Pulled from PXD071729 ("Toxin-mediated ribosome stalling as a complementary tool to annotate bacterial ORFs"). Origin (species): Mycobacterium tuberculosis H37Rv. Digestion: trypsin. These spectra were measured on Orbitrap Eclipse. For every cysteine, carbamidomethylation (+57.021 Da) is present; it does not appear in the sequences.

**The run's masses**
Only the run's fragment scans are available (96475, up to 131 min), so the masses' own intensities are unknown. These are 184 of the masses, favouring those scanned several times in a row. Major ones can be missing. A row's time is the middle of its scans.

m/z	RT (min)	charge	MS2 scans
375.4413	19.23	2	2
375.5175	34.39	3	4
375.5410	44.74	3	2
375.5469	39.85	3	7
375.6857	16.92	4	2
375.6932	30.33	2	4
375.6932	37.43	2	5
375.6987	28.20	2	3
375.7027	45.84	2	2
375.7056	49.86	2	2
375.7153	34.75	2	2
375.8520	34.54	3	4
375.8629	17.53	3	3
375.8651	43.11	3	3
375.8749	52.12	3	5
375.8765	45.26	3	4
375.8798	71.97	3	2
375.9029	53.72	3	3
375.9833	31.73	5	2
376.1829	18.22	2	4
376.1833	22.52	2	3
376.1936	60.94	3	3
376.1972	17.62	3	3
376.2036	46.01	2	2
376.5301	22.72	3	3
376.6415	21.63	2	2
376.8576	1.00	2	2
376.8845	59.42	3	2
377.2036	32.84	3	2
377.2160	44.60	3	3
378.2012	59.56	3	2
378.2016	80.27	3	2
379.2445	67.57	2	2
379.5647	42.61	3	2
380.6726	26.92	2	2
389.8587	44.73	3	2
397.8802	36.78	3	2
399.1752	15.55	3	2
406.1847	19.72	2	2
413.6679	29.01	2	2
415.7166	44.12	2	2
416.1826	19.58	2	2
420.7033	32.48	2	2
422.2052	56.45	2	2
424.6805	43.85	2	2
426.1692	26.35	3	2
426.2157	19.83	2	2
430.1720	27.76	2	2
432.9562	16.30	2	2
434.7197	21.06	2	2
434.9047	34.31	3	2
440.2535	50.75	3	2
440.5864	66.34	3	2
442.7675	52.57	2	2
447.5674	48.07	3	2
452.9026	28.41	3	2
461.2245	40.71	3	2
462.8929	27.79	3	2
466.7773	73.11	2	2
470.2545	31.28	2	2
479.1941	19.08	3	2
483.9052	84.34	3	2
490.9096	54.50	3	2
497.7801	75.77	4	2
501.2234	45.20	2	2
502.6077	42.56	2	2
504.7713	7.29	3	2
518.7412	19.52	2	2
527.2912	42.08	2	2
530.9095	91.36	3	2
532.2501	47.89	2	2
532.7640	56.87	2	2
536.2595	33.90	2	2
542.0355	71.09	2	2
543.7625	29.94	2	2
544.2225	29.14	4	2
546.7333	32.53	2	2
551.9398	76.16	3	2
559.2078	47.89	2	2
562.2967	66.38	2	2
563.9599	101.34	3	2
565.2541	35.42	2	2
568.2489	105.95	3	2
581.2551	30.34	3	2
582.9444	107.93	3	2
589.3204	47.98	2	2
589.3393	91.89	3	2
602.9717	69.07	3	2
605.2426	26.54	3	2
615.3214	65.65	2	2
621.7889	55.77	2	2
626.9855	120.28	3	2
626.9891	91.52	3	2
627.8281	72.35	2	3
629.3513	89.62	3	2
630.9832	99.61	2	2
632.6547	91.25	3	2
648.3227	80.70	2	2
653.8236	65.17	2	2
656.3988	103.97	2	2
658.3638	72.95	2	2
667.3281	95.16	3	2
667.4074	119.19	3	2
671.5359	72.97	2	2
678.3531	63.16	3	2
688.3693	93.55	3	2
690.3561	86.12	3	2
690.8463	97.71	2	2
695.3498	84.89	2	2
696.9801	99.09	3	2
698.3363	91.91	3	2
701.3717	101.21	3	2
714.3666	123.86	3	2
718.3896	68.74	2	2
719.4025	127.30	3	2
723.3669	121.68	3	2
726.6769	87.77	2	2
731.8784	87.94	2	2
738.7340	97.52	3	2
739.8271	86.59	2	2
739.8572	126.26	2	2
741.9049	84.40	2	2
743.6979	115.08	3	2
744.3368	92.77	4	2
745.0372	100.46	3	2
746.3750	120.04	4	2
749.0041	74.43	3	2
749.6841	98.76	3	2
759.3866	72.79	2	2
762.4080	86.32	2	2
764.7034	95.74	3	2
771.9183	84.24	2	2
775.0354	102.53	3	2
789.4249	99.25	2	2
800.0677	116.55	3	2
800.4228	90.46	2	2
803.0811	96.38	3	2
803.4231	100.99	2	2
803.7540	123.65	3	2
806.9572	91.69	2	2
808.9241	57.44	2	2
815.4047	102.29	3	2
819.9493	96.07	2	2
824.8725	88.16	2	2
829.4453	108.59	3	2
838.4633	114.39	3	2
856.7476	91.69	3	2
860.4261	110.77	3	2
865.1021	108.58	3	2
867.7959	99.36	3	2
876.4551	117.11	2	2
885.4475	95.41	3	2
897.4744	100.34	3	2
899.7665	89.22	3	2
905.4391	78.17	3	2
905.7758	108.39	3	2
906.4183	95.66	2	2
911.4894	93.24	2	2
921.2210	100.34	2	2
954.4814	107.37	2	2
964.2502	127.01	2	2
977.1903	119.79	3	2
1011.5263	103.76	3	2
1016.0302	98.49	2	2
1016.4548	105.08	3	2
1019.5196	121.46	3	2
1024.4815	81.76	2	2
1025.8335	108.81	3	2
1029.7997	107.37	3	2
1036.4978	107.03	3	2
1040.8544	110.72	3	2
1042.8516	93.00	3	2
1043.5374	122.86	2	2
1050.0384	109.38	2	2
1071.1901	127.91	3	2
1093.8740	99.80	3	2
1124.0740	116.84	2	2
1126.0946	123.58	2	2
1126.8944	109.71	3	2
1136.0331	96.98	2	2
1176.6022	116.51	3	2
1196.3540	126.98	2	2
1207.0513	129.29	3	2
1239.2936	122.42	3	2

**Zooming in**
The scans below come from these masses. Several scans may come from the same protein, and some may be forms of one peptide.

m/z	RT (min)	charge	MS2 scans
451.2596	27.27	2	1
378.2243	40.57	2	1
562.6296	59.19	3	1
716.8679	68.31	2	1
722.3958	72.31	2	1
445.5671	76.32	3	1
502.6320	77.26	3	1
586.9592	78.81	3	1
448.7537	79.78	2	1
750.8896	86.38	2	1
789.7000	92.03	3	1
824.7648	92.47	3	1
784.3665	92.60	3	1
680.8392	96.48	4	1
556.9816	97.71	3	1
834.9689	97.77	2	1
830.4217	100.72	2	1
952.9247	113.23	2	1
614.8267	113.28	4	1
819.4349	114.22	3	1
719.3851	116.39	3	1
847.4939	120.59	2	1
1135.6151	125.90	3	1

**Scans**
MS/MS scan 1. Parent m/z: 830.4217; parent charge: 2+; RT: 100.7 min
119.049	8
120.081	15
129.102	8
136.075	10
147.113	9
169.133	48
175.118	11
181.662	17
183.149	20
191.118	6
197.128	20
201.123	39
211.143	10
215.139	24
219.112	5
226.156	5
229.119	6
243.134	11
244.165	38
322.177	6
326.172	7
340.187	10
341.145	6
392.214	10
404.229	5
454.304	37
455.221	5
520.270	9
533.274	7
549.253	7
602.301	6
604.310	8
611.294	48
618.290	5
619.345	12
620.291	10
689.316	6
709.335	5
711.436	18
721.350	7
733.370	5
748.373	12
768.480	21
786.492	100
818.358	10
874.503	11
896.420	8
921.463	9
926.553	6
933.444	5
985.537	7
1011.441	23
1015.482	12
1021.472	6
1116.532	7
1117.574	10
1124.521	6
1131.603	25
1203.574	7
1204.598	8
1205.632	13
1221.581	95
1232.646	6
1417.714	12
Hits:
- ELPVPIDEYAEWAK [0.99]
Source protein: Conserved protein (Rv3091, I6YB49)
Assigned peaks: 1221.581 is y10, 611.294 is y10 2+, 201.123 is y2-NH3, 215.139 is a2, 1011.441 is y8, 1417.714 is y12, 243.134 is b2, 340.187 is b3, 136.075 is immonium Y, 147.113 is y1, 129.102 is y1-H2O, 604.310 is y5, 896.420 is y7, 326.172 is int(PID), 1203.574 is y10-H2O, 533.274 is y4, 1124.521 is y9, 322.177 is b3-H2O, 689.316 is int(PIDEYA), 404.229 is y3
Another precursor seems to contribute: AFMQAAIGPGQEGLDQYGSIPLPK, charge 3, m/z 830.09; its peaks: 219.112 is b2, 244.165 is y2, 454.304 is y4, 549.253 is b5, 620.291 is b6, 711.436 is y7, 733.370 is b7, 874.503 is y8

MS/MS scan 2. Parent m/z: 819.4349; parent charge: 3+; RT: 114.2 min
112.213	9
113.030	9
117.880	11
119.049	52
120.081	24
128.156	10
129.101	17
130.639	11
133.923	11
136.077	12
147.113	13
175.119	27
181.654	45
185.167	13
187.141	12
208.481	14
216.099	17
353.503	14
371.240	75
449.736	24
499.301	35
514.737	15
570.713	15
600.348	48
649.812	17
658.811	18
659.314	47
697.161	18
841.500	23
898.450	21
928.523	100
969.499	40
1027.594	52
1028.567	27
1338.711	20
Hits:
- DGKPVTSAAAAMDTLVSQLTQPVR [0.90]
Source protein: Malonyl CoA-acyl carrier protein transacylase (fabD, P9WNG5)
Assigned peaks: 928.523 is y8, 371.240 is y3, 1027.594 is y9, 600.348 is y5, 969.499 is b11, 499.301 is y4, 175.119 is y1, 449.736 is b10 2+, 841.500 is y7, 898.450 is b10, 658.811 is b14 2+, 649.812 is b14-H2O 2+, 216.099 is int(SQ)

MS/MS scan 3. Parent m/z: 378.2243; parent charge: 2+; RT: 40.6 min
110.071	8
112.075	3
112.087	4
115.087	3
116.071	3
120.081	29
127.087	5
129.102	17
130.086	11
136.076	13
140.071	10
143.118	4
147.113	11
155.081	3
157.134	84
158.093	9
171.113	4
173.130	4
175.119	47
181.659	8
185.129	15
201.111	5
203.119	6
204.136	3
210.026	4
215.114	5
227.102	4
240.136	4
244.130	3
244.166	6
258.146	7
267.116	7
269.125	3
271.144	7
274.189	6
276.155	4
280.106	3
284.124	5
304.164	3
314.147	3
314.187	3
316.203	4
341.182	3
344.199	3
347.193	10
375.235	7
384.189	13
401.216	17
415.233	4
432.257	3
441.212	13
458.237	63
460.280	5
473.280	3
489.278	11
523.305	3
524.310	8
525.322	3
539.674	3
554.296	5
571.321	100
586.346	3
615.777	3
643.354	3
Hits:
- AILGPER [0.99]
Source protein: Conserved protein (Rv3091, I6YB49)
Assigned peaks: 571.321 is y5, 157.134 is a2, 458.237 is y4, 175.119 is y1, 401.216 is y3, 185.129 is b2, 441.212 is y4-NH3, 384.189 is y3-NH3, 158.093 is y1-NH3, 284.124 is int(GPE), 554.296 is y5-NH3, 127.087 is int(GP-CO), 171.113 is int(LG), 227.102 is int(PE), 112.087 is immonium R-NH3, 143.118 is int(LG-CO), 304.164 is y2, 155.081 is int(GP)

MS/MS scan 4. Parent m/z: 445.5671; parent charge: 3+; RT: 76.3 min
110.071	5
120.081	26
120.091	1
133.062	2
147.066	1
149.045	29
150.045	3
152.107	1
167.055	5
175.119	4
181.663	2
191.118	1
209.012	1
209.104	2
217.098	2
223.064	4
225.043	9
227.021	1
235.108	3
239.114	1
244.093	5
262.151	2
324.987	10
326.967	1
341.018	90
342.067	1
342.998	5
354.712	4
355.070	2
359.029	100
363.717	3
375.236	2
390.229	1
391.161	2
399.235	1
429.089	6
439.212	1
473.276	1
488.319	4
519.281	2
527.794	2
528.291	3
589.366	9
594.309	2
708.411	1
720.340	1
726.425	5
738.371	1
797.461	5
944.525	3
Hits:
- FDQFAHTLLSR [0.99]
Source protein: Conserved protein (Rv3091, I6YB49)
Assigned peaks: 120.081 is immonium F, 589.366 is y5, 797.461 is y7, 726.425 is y6, 110.071 is immonium H, 488.319 is y4, 354.712 is y6-H2O 2+, 175.119 is y1, 363.717 is y6 2+, 528.291 is y9-NH3 2+, 944.525 is y8, 235.108 is a2, 375.236 is y3, 527.794 is y9-H2O 2+, 262.151 is y2, 391.161 is b3, 594.309 is y10 2+, 399.235 is y7 2+, 390.229 is y7-H2O 2+, 708.411 is y6-H2O

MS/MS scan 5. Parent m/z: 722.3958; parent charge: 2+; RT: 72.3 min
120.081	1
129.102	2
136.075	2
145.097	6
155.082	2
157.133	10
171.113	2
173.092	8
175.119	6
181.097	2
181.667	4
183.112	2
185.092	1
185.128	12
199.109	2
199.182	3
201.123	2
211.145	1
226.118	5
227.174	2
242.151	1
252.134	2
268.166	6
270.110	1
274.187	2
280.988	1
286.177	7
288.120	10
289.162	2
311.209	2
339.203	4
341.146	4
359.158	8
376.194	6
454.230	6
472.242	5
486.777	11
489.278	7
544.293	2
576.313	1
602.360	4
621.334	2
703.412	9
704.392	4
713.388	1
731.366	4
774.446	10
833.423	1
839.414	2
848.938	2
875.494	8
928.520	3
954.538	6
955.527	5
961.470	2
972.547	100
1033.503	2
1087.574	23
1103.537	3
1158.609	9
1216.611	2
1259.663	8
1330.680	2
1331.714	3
Hits:
- IATADPTATLLSNR [0.99]
Source protein: Malonyl CoA-acyl carrier protein transacylase (fabD, P9WNG5)
Assigned peaks: 972.547 is y9, 1087.574 is y10, 185.128 is b2, 486.777 is y9 2+, 774.446 is y7, 157.133 is a2, 288.120 is int(TAD), 703.412 is y6, 1158.609 is y11, 1259.663 is y12, 173.092 is int(AT), 359.158 is int(ATAD), 875.494 is y8, 489.278 is y4, 286.177 is b3, 268.166 is b3-H2O, 175.119 is y1, 454.230 is b5-H2O, 954.538 is y9-H2O, 145.097 is int(AT-CO), 376.194 is y3, 472.242 is b5, 339.203 is b4-H2O, 602.360 is y5, 199.182 is int(LL-CO), 227.174 is int(LL), 171.113 is int(PT-CO), 155.082 is int(AT-H2O), 199.109 is int(PT), 621.334 is y12-H2O 2+, 201.123 is int(LS), 544.293 is y10 2+, 183.112 is int(LS-H2O), 181.097 is int(PT-H2O), 289.162 is y2, 270.110 is int(TAD-H2O), 713.388 is parent-H2O 2+

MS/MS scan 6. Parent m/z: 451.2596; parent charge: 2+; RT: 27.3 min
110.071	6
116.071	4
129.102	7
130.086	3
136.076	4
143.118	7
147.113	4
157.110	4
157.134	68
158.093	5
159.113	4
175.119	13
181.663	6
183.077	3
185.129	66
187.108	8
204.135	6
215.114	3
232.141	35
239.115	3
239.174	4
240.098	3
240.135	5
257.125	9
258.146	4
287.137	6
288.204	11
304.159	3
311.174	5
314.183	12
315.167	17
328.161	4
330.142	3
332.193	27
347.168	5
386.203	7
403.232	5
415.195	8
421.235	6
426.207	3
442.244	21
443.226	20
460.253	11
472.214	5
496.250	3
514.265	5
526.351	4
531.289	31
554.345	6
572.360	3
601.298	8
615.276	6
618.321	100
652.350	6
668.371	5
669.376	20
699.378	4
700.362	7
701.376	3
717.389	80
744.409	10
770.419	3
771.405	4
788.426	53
Hits:
- IAVSAQQGK [0.99]
Source protein: Catechol O-methyltransferase (Rv0187, O07431)
Assigned peaks: 618.321 is y6, 717.389 is y7, 157.134 is a2, 185.129 is b2, 788.426 is y8, 531.289 is y5, 332.193 is y3, 442.244 is y4-H2O, 443.226 is y4-NH3, 315.167 is y3-NH3, 314.183 is y3-H2O, 460.253 is y4, 257.125 is int(QQ), 187.108 is y2-NH3, 415.195 is int(SAQQ), 601.298 is y6-NH3, 129.102 is y1-H2O, 386.203 is y8-NH3 2+, 700.362 is y7-NH3, 287.137 is int(SAQ), 204.135 is y2, 514.265 is y5-NH3, 240.135 is int(AVS-H2O), 147.113 is y1, 328.161 is int(AQQ), 258.146 is int(AVS), 771.405 is y8-NH3, 699.378 is y7-H2O, 130.086 is y1-NH3, 770.419 is y8-H2O

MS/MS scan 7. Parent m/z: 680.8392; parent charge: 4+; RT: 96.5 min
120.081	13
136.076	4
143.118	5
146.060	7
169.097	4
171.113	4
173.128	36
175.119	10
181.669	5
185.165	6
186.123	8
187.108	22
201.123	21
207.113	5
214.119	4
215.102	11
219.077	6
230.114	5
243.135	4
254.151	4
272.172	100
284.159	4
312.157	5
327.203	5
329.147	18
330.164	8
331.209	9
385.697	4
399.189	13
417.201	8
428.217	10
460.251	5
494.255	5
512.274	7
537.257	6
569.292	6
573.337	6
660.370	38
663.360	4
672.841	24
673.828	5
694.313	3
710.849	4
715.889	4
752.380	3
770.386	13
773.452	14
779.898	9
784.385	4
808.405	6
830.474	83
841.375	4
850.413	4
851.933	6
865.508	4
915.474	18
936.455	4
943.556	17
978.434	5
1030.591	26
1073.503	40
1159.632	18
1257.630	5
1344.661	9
Hits:
- DVNVVDAASFSSAIPGVLHHETSDPR [0.90]
Source protein: Conserved protein (Rv3091, I6YB49)
Assigned peaks: 272.172 is y2, 1073.503 is y9-H2O, 672.841 is y12 2+, 187.108 is a2, 329.147 is b3, 120.081 is immonium F, 215.102 is b2, 428.217 is b4, 175.119 is y1, 1344.661 is y12, 808.405 is y15 2+, 851.933 is y16 2+, 537.257 is y9-H2O 2+, 230.114 is int(AAS), 978.434 is y8, 841.375 is y7, 784.385 is b8, 254.151 is int(PGV)

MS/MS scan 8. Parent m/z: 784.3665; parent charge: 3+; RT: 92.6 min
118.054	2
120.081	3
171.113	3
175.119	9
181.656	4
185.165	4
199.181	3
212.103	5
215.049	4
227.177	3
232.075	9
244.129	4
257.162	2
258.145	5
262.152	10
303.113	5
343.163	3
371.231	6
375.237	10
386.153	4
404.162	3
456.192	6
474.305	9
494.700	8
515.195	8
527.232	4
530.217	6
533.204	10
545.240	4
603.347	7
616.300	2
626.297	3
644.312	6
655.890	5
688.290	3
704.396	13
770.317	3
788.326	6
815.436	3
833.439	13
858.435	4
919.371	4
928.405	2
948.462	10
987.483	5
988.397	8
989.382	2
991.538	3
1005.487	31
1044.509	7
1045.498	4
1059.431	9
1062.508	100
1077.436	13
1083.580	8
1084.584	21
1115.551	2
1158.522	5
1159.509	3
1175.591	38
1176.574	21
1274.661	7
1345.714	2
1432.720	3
Hits:
- ACATEPTGMSAVLGGDETEVLSR [0.99]
Source protein: Malonyl CoA-acyl carrier protein transacylase (fabD, P9WNG5)
Assigned peaks: 1062.508 is y10, 1175.591 is y11, 1005.487 is y9, 1077.436 is b11, 833.439 is y7, 704.396 is y6, 375.237 is y3, 533.204 is b5, 262.152 is y2, 948.462 is y8, 232.075 is b2, 474.305 is y4, 1059.431 is b11-H2O, 175.119 is y1, 515.195 is b5-H2O, 988.397 is b10-H2O, 603.347 is y5, 1274.661 is y12, 788.326 is b8, 371.231 is int(SAVL), 303.113 is b3, 258.145 is int(SAV), 987.483 is y9-H2O, 545.240 is int(PTGMSA), 386.153 is b4-H2O, 919.371 is b9, 343.163 is int(LGGD), 404.162 is b4, 770.317 is b8-H2O, 1432.720 is y14, 171.113 is int(AV)

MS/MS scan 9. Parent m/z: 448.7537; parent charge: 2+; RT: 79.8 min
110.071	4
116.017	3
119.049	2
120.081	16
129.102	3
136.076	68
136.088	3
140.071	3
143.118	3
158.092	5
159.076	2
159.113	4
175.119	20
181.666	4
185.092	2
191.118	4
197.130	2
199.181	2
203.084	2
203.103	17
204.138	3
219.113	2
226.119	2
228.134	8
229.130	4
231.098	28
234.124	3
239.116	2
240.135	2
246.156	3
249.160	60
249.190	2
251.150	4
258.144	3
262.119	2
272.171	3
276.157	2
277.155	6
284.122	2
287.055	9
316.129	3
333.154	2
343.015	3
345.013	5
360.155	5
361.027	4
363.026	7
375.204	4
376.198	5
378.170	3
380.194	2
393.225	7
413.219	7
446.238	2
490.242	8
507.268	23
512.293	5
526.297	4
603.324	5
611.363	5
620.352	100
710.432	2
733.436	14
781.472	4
Hits:
- YILNFAR [0.99]
Source protein: Conserved protein (Rv3091, I6YB49)
Assigned peaks: 620.352 is y5, 136.076 is immonium Y, 249.160 is a2, 507.268 is y4, 175.119 is y1, 120.081 is immonium F, 733.436 is y6, 228.134 is int(LN), 490.242 is y4-NH3, 393.225 is y3, 277.155 is b2, 158.092 is y1-NH3, 376.198 is y3-NH3, 603.324 is y5-NH3, 375.204 is int(LNF), 191.118 is int(FA-CO), 229.130 is y2-NH3, 246.156 is y2, 234.124 is int(NF-CO), 262.119 is int(NF), 219.113 is int(FA), 446.238 is int(LNFA), 333.154 is int(NFA)
Another precursor seems to contribute: TESVFAVVVTHR, charge 3, m/z 448.91; its peaks: 231.098 is b2, 512.293 is y4, 611.363 is y5, 710.432 is y6, 781.472 is y7

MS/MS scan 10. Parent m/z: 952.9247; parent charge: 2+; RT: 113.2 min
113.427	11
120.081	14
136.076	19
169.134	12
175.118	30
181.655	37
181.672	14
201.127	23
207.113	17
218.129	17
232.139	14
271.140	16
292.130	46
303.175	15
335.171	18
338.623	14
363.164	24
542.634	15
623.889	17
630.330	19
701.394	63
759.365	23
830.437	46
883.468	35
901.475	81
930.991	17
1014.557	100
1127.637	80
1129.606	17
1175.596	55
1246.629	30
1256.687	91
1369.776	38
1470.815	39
Hits: no peptide assigned

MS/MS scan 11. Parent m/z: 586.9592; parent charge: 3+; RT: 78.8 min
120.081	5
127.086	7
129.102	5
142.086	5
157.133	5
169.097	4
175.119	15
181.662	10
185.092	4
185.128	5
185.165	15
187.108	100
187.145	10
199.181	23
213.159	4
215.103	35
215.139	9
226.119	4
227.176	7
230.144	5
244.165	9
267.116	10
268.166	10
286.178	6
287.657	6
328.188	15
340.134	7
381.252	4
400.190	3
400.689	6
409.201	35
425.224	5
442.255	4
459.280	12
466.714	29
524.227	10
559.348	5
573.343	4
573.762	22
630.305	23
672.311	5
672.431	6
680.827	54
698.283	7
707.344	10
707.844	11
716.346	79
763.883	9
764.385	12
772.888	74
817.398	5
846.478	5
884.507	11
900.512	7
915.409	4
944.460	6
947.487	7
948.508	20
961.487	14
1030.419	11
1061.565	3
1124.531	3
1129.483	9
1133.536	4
Hits:
- DVLATLVDDQDDQRR [0.99]
Source protein: Conserved protein (Rv3091, I6YB49)
Assigned peaks: 187.108 is a2, 716.346 is y12 2+, 772.888 is y13 2+, 680.827 is y11 2+, 215.103 is b2, 409.201 is y6 2+, 466.714 is y7 2+, 630.305 is y10 2+, 573.762 is y9 2+, 175.119 is y1, 185.165 is int(VL-CO), 328.188 is b3, 459.280 is y3, 764.385 is y13-H2O 2+ isotope, 707.844 is y12-H2O 2+ isotope, 1030.419 is y8-NH3, 707.344 is y12-H2O 2+, 187.145 is int(TL-CO), 268.166 is int(LAT-H2O), 524.227 is y8 2+, 1129.483 is y9-NH3, 763.883 is y13-H2O 2+, 215.139 is int(TL), 286.178 is int(LAT), 400.689 is y6-NH3 2+, 287.657 is y4 2+, 672.311 is y5-NH3, 157.133 is int(LA-CO), 185.128 is int(LA), 817.398 is y6, 230.144 is y3 2+, 213.159 is int(VL), 442.255 is y3-NH3

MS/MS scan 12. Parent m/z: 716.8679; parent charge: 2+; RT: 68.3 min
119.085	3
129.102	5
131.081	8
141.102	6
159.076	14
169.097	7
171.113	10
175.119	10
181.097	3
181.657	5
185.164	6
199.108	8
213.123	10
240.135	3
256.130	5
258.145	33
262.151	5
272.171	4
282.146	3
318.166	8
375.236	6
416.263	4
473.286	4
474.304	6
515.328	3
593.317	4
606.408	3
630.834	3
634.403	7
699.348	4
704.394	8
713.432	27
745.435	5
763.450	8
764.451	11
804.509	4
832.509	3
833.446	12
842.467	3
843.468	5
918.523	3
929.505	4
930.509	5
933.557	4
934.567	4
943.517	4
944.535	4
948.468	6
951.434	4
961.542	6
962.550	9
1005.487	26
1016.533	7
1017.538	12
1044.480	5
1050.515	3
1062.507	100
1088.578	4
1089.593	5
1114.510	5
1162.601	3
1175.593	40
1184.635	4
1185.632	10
Against scan 8, the neutral mass is about 918.36 Da lighter. The peaks in common include scan 8's y3, y4, y6, y7, y8, y9, y10 and y11. Moved by the same mass: that scan's b11 to 159.076 (b2 here).
Hits:
- SAVLGGDETEVLSR [0.99]
Source protein: Malonyl CoA-acyl carrier protein transacylase (fabD, P9WNG5)
Assigned peaks: 1062.507 is y10, 1175.593 is y11, 258.145 is b3, 1005.487 is y9, 159.076 is b2, 833.446 is y7, 171.113 is int(AV), 175.119 is y1, 704.394 is y6, 131.081 is a2, 948.468 is y8, 375.236 is y3, 474.304 is y4, 262.151 is y2, 240.135 is b3-H2O

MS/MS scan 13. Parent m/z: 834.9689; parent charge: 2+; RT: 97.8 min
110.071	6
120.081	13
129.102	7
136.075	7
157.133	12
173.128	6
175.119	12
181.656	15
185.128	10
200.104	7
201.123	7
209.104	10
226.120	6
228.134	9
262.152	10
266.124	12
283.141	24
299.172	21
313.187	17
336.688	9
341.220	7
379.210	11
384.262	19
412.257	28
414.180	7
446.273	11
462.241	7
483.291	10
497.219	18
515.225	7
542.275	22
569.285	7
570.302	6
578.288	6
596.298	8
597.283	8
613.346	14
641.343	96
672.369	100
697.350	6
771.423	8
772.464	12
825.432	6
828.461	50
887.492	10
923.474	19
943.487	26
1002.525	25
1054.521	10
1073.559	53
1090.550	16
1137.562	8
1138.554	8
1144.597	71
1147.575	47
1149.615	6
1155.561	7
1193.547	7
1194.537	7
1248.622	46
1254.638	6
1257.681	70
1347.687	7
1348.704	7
Hits:
- AIAGVIAADDAVALAATR [0.99]
Source protein: Malonyl CoA-acyl carrier protein transacylase (fabD, P9WNG5)
Assigned peaks: 1144.597 is y12, 1257.681 is y13, 1073.559 is y11, 412.257 is b5, 1002.525 is y10, 384.262 is a5, 313.187 is b4, 157.133 is a2, 175.119 is y1, 772.464 is y8, 887.492 is y9, 185.128 is b2, 228.134 is int(AGV), 341.220 is int(IAGV)

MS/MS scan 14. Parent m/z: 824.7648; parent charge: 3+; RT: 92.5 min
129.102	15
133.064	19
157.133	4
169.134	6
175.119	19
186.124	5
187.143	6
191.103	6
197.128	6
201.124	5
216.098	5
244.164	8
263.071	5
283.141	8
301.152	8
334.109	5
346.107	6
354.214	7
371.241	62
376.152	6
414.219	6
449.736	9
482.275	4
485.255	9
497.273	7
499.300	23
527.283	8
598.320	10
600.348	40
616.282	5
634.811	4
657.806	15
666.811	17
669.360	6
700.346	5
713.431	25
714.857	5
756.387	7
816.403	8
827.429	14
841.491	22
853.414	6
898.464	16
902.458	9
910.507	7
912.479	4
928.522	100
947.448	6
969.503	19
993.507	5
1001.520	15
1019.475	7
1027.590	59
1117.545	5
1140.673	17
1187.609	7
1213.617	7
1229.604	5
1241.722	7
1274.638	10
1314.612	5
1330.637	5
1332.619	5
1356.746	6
Relative to scan 2, the neutral mass is about 15.99 Da heavier. The peaks in common include scan 2's b11, y1, y3, y4, y5, y7, y8 and y9. Shifted by that mass, divided by the ion's charge: that scan's b14 2+ to 666.811.
Hits:
- DGKPVTSAAAAM(ox)DTLVSQLTQPVR [0.99]
Source protein: Malonyl CoA-acyl carrier protein transacylase (fabD, P9WNG5)
Assigned peaks: 928.522 is y8, 371.241 is y3, 1027.590 is y9, 600.348 is y5, 713.431 is y6, 499.300 is y4, 841.491 is y7, 175.119 is y1, 969.503 is b11, 666.811 is b14 2+, 1140.673 is y10, 898.464 is b10, 657.806 is b14-H2O 2+, 827.429 is b9, 598.320 is b6, 449.736 is b10 2+, 485.255 is b11 2+, 301.152 is b3, 816.403 is b17 2+, 283.141 is b3-H2O, 527.283 is int(PVTSAA), 756.387 is b8, 1241.722 is y11, 497.273 is b5, 910.507 is y8-H2O, 354.214 is y3-NH3, 1356.746 is y12, 169.134 is int(PV-CO), 197.128 is int(PV), 414.219 is b9 2+, 201.124 is int(VT), 186.124 is y3 2+, 263.071 is int(M(ox)D), 616.282 is b13 2+, 334.109 is int(AM(ox)D), 216.098 is int(SQ), 1332.619 is b14, 1314.612 is b14-H2O, 482.275 is y4-NH3
Another precursor seems to contribute: DLM(ox)SWVDRPITETA, charge 2, m/z 825.40; its peaks: 191.103 is y2, 376.152 is b3, 902.458 is y8, 1187.609 is y10, 1229.604 is b10, 1274.638 is y11

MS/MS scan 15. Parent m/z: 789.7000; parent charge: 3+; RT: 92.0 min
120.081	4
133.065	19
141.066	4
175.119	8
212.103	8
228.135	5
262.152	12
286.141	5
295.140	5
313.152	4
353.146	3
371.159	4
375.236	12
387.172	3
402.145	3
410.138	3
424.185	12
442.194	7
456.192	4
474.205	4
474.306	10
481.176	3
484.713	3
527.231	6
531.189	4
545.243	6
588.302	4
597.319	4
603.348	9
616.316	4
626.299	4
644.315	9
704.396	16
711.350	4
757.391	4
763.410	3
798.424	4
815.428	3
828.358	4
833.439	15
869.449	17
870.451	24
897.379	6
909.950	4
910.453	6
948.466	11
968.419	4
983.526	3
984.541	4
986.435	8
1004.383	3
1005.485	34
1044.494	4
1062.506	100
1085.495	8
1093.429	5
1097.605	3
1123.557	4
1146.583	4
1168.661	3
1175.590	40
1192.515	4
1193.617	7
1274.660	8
Compared with scan 8, this peptide measures about 16.00 Da heavier. The peaks in common include that scan's y5, y6, y7, y8, y9, y10, y11 and y12. Shifted by that mass: scan 8's b11 to 1093.429.
Hits:
- ACATEPTGM(ox)SAVLGGDETEVLSR [0.99]
Source protein: Malonyl CoA-acyl carrier protein transacylase (fabD, P9WNG5)
Assigned peaks: 1062.506 is y10, 1175.590 is y11, 1005.485 is y9, 704.396 is y6, 833.439 is y7, 375.236 is y3, 262.152 is y2, 948.466 is y8, 474.306 is y4, 603.348 is y5, 1274.660 is y12, 175.119 is y1, 228.135 is int(LGG), 1093.429 is b11, 1044.494 is y10-H2O, 1192.515 is b12, 588.302 is y11 2+, 815.428 is y7-H2O, 1004.383 is b10-H2O

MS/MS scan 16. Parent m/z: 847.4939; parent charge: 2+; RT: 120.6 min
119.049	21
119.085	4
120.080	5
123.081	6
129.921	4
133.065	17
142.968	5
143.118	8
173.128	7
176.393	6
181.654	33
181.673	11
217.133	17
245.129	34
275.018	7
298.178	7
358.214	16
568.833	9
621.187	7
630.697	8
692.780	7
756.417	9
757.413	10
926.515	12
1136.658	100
Hits:
- SLPFLPIGIGPWVAAR [0.90]
Source protein: Conserved protein (Rv3091, I6YB49)
Assigned peaks: 1136.658 is y11, 245.129 is int(PF), 217.133 is int(PF-CO), 358.214 is int(LPF), 926.515 is y9, 568.833 is y11 2+, 756.417 is y7, 298.178 is b3, 173.128 is a2, 120.080 is immonium F

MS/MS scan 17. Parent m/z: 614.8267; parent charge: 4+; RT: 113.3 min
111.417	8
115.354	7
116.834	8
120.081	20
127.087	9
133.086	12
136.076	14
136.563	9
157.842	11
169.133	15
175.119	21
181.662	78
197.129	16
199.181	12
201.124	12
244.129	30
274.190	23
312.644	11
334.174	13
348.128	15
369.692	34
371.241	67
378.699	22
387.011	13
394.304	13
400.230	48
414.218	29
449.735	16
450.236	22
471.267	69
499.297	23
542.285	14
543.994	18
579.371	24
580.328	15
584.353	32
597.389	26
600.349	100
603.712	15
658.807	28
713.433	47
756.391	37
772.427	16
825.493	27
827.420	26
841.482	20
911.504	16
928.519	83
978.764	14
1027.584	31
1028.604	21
The same neutral mass as scan 2, at another charge. The peaks in common include scan 2's b14 2+, y1, y3, y4, y5, y7, y8 and y9.
Hits:
- DGKPVTSAAAAMDTLVSQLTQPVR [0.99]
Source protein: Malonyl CoA-acyl carrier protein transacylase (fabD, P9WNG5)
Assigned peaks: 600.349 is y5, 928.519 is y8, 371.241 is y3, 713.433 is y6, 756.391 is b8, 369.692 is b8-H2O 2+, 1027.584 is y9, 414.218 is b9 2+, 658.807 is b14 2+, 827.420 is b9, 274.190 is y2, 499.297 is y4, 378.699 is b8 2+, 175.119 is y1, 841.482 is y7, 911.504 is y8-NH3, 197.129 is int(PV), 449.735 is b10 2+, 169.133 is int(PV-CO), 334.174 is b7-H2O 2+, 201.124 is int(VT)
Another precursor seems to contribute: TAALMAASAEVGALLAGAPR, charge 3, m/z 614.34; its peaks: 244.129 is b3, 400.230 is y4, 471.267 is y5, 584.353 is y6, 825.493 is y9

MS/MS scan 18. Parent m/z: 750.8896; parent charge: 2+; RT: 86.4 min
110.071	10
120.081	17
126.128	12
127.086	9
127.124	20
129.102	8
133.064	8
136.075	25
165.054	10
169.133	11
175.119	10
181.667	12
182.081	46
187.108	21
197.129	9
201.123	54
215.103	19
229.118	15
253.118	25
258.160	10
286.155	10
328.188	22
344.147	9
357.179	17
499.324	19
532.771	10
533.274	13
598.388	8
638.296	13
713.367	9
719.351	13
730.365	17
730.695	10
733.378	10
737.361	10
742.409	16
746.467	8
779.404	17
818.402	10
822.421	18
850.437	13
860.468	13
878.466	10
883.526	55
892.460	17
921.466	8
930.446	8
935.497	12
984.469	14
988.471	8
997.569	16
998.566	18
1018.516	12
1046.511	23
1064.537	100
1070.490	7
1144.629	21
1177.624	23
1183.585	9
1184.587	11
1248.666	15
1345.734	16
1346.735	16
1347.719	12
Hits:
- DVIVAGHSVGEIAAY [0.99]
Source protein: Malonyl CoA-acyl carrier protein transacylase (fabD, P9WNG5)
Assigned peaks: 1064.537 is b11, 182.081 is y1, 253.118 is y2, 136.075 is immonium Y, 1177.624 is b12, 328.188 is b3, 187.108 is a2, 215.103 is b2, 779.404 is b8, 1248.666 is b13, 860.468 is b9-H2O, 533.274 is b11 2+ isotope, 935.497 is b10, 878.466 is b9, 110.071 is immonium H, 532.771 is b11 2+

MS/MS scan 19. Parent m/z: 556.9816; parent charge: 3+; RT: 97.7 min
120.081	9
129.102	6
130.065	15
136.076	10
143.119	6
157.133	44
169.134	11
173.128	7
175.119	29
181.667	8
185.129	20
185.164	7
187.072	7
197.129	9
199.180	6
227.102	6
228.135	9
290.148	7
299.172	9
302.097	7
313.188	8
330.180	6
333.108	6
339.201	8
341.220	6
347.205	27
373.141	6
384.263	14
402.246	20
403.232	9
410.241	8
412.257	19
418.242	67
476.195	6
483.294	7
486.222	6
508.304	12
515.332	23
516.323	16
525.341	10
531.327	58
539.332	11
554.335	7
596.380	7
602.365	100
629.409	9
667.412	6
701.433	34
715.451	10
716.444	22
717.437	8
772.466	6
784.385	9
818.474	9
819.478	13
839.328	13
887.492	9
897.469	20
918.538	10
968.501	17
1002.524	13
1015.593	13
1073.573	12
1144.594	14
The same neutral mass as scan 13, in a different charge state and at about the same time. Recurring here: that scan's b2, b4, b5, y1, y8, y9, y10 and y12.
Hits:
- AIAGVIAADDAVALAATR [0.99]
Source protein: Malonyl CoA-acyl carrier protein transacylase (fabD, P9WNG5)
Assigned peaks: 602.365 is y6, 418.242 is y4, 531.327 is y5, 157.133 is a2, 701.433 is y7, 175.119 is y1, 347.205 is y3, 897.469 is b10, 185.129 is b2, 412.257 is b5, 968.501 is b11, 384.263 is a5, 1144.594 is y12, 1002.524 is y10, 525.341 is b6, 228.135 is int(AGV), 887.492 is y9, 313.188 is b4, 596.380 is b7, 187.072 is int(AD), 302.097 is int(ADD), 772.466 is y8, 330.180 is y3-NH3, 667.412 is b8, 341.220 is int(IAGV)

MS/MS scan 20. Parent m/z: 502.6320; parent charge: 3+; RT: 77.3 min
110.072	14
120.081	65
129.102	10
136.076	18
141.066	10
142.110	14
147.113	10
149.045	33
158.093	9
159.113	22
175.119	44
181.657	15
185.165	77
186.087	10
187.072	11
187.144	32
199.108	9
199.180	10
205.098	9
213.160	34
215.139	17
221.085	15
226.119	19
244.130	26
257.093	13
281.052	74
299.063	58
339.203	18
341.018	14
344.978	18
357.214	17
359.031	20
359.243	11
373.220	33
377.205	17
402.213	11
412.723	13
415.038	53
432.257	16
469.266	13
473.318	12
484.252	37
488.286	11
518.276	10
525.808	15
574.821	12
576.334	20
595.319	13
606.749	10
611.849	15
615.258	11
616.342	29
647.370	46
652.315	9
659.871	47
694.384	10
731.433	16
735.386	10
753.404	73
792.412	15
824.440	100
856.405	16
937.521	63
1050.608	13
Hits:
- IVAATLLAHQELAR [0.99]
Source protein: Malonyl CoA-acyl carrier protein transacylase (fabD, P9WNG5)
Assigned peaks: 824.440 is y7, 185.165 is a2, 753.404 is y6, 937.521 is y8, 647.370 is y12 2+, 175.119 is y1, 213.160 is b2, 187.144 is int(TL-CO), 616.342 is y5, 244.130 is int(AAT), 576.334 is y10 2+, 226.119 is int(AAT-H2O), 377.205 is y6 2+, 357.214 is int(AATL), 215.139 is int(TL), 525.808 is y9 2+, 611.849 is y11 2+, 110.072 is immonium H, 469.266 is y8 2+, 412.723 is y7 2+, 1050.608 is y9, 488.286 is y4, 359.243 is y3, 735.386 is y6-H2O, 158.093 is y1-NH3

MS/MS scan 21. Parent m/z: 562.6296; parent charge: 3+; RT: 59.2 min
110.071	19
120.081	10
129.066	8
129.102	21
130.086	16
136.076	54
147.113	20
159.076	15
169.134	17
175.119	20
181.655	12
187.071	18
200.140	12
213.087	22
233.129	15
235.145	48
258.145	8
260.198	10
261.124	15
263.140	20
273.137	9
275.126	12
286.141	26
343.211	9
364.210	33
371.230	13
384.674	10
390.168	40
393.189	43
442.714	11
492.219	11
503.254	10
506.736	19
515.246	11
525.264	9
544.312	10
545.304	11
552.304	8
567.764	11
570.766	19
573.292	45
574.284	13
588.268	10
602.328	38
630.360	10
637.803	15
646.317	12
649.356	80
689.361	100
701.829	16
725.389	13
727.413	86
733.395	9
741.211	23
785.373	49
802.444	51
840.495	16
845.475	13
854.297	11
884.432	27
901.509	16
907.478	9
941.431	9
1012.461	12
Hits:
- HHLANPDVLSGEQLR [0.99]
Source protein: Conserved protein (Rv3091, I6YB49)
Assigned peaks: 689.361 is y6, 802.444 is y7, 785.373 is b7, 573.292 is b5, 393.189 is b7 2+, 602.328 is y5, 884.432 is b8, 175.119 is y1, 110.071 is immonium H, 901.509 is y8, 275.126 is b2, 545.304 is y4, 384.674 is b7-NH3 2+, 258.145 is int(LSG)
Another precursor seems to contribute: DAVLPPTVSAR, charge 2, m/z 563.32; its peaks: 187.071 is b2, 286.141 is b3, 630.360 is y6, 727.413 is y7, 840.495 is y8

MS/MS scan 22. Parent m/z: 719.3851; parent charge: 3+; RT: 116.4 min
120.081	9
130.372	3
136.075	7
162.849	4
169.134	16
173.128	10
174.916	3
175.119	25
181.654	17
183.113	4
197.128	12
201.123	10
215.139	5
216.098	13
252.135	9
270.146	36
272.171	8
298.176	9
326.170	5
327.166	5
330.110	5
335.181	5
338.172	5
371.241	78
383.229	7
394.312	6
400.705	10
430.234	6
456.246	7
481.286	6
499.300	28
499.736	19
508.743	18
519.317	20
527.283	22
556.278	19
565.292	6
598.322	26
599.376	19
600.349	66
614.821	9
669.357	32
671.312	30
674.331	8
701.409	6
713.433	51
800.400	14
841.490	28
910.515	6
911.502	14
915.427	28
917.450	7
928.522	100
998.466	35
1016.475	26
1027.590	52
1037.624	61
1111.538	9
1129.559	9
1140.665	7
Compared with scan 17, this peptide measures about 300.14 Da lighter. Shared peaks include scan 17's y1, y3, y4, y5, y6, y7, y8 and y9. Shifted by that mass: scan 17's b8 to 456.246 (b5 here), b9 to 527.283 (b6 here).
Hits:
- PVTSAAAAMDTLVSQLTQPVR [0.99]
Source protein: Malonyl CoA-acyl carrier protein transacylase (fabD, P9WNG5)
Assigned peaks: 928.522 is y8, 371.241 is y3, 600.349 is y5, 1027.590 is y9, 713.433 is y6, 998.466 is b11-H2O, 669.357 is b8, 915.427 is b10, 499.300 is y4, 841.490 is y7, 1016.475 is b11, 598.322 is b7, 175.119 is y1, 527.283 is b6, 169.134 is a2, 800.400 is b9, 911.502 is y8-NH3, 216.098 is int(SQ), 197.128 is b2, 201.123 is int(VT), 173.128 is int(VT-CO), 1129.559 is b12, 1111.538 is b12-H2O, 298.176 is b3, 456.246 is b5, 481.286 is y4-H2O, 910.515 is y8-H2O, 215.139 is int(TL), 327.166 is int(TQP), 183.113 is int(VT-H2O)

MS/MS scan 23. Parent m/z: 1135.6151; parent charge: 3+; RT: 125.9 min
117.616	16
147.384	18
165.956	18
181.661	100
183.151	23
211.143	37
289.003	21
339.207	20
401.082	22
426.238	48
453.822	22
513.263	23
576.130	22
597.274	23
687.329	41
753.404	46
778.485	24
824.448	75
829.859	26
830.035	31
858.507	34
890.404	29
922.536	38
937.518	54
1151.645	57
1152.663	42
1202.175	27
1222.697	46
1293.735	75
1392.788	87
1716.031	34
Relative to scan 20, this peptide measures about 1898.95 Da heavier. Recurring here: scan 20's y6, y7 and y8.
Hits:
- LGTTASTEEITDTAVAQPLIVAATLLAHQELAR [0.90]
Source protein: Malonyl CoA-acyl carrier protein transacylase (fabD, P9WNG5)
Assigned peaks: 1392.788 is y13, 824.448 is y7, 1293.735 is y12, 1151.645 is y10, 937.518 is y8, 426.238 is b5-H2O, 753.404 is y6, 1222.697 is y11, 922.536 is y17 2+, 211.143 is int(PL), 858.507 is y16 2+, 1716.031 is y16, 890.404 is b9, 183.151 is int(PL-CO), 513.263 is b6-H2O

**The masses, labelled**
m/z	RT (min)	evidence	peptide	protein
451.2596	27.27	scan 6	IAVSAQQGK	Rv0187
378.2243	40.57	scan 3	AILGPER	Conserved protein (I6YB49)
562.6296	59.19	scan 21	HHLANPDVLSGEQLR	Conserved protein (I6YB49)
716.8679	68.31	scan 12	SAVLGGDETEVLSR	fabD
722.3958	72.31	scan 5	IATADPTATLLSNR	fabD
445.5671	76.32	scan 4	FDQFAHTLLSR	Conserved protein (I6YB49)
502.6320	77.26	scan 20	IVAATLLAHQELAR	fabD
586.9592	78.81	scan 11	DVLATLVDDQDDQRR	Conserved protein (I6YB49)
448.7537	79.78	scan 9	YILNFAR	Conserved protein (I6YB49)
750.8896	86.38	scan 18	DVIVAGHSVGEIAAY	fabD
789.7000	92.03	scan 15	ACATEPTGM(ox)SAVLGGDETEVLSR	fabD
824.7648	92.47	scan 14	DGKPVTSAAAAM(ox)DTLVSQLTQPVR	fabD
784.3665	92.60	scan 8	ACATEPTGMSAVLGGDETEVLSR	fabD
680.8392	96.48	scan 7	DVNVVDAASFSSAIPGVLHHETSDPR	Conserved protein (I6YB49)
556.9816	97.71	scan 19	AIAGVIAADDAVALAATR	fabD
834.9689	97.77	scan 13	AIAGVIAADDAVALAATR	fabD
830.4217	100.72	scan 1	ELPVPIDEYAEWAK	Conserved protein (I6YB49)
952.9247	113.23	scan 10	not assigned	-
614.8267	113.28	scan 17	DGKPVTSAAAAMDTLVSQLTQPVR	fabD
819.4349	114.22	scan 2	DGKPVTSAAAAMDTLVSQLTQPVR	fabD
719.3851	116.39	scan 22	PVTSAAAAMDTLVSQLTQPVR	fabD
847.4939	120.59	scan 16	SLPFLPIGIGPWVAAR	Conserved protein (I6YB49)
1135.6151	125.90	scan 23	LGTTASTEEITDTAVAQPLIVAATLLAHQELAR	fabD

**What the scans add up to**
- Scans 1, 3, 4, 7, 9, 11, 16 and 21: 8 peptides of Conserved protein (Rv3091, I6YB49). These scans cover residues 61-75, 79-85, 141-155, 226-239, 245-251, 266-276, 322-337 and 363-388 of its 563 residues.
- Scans 2, 5, 8, 12, 13, 14, 15, 17, 18, 19, 20, 22 and 23: 9 peptides of Malonyl CoA-acyl carrier protein transacylase (fabD, P9WNG5). These scans cover residues 44-76, 84-116, 123-145 and 212-249 of its 302 residues.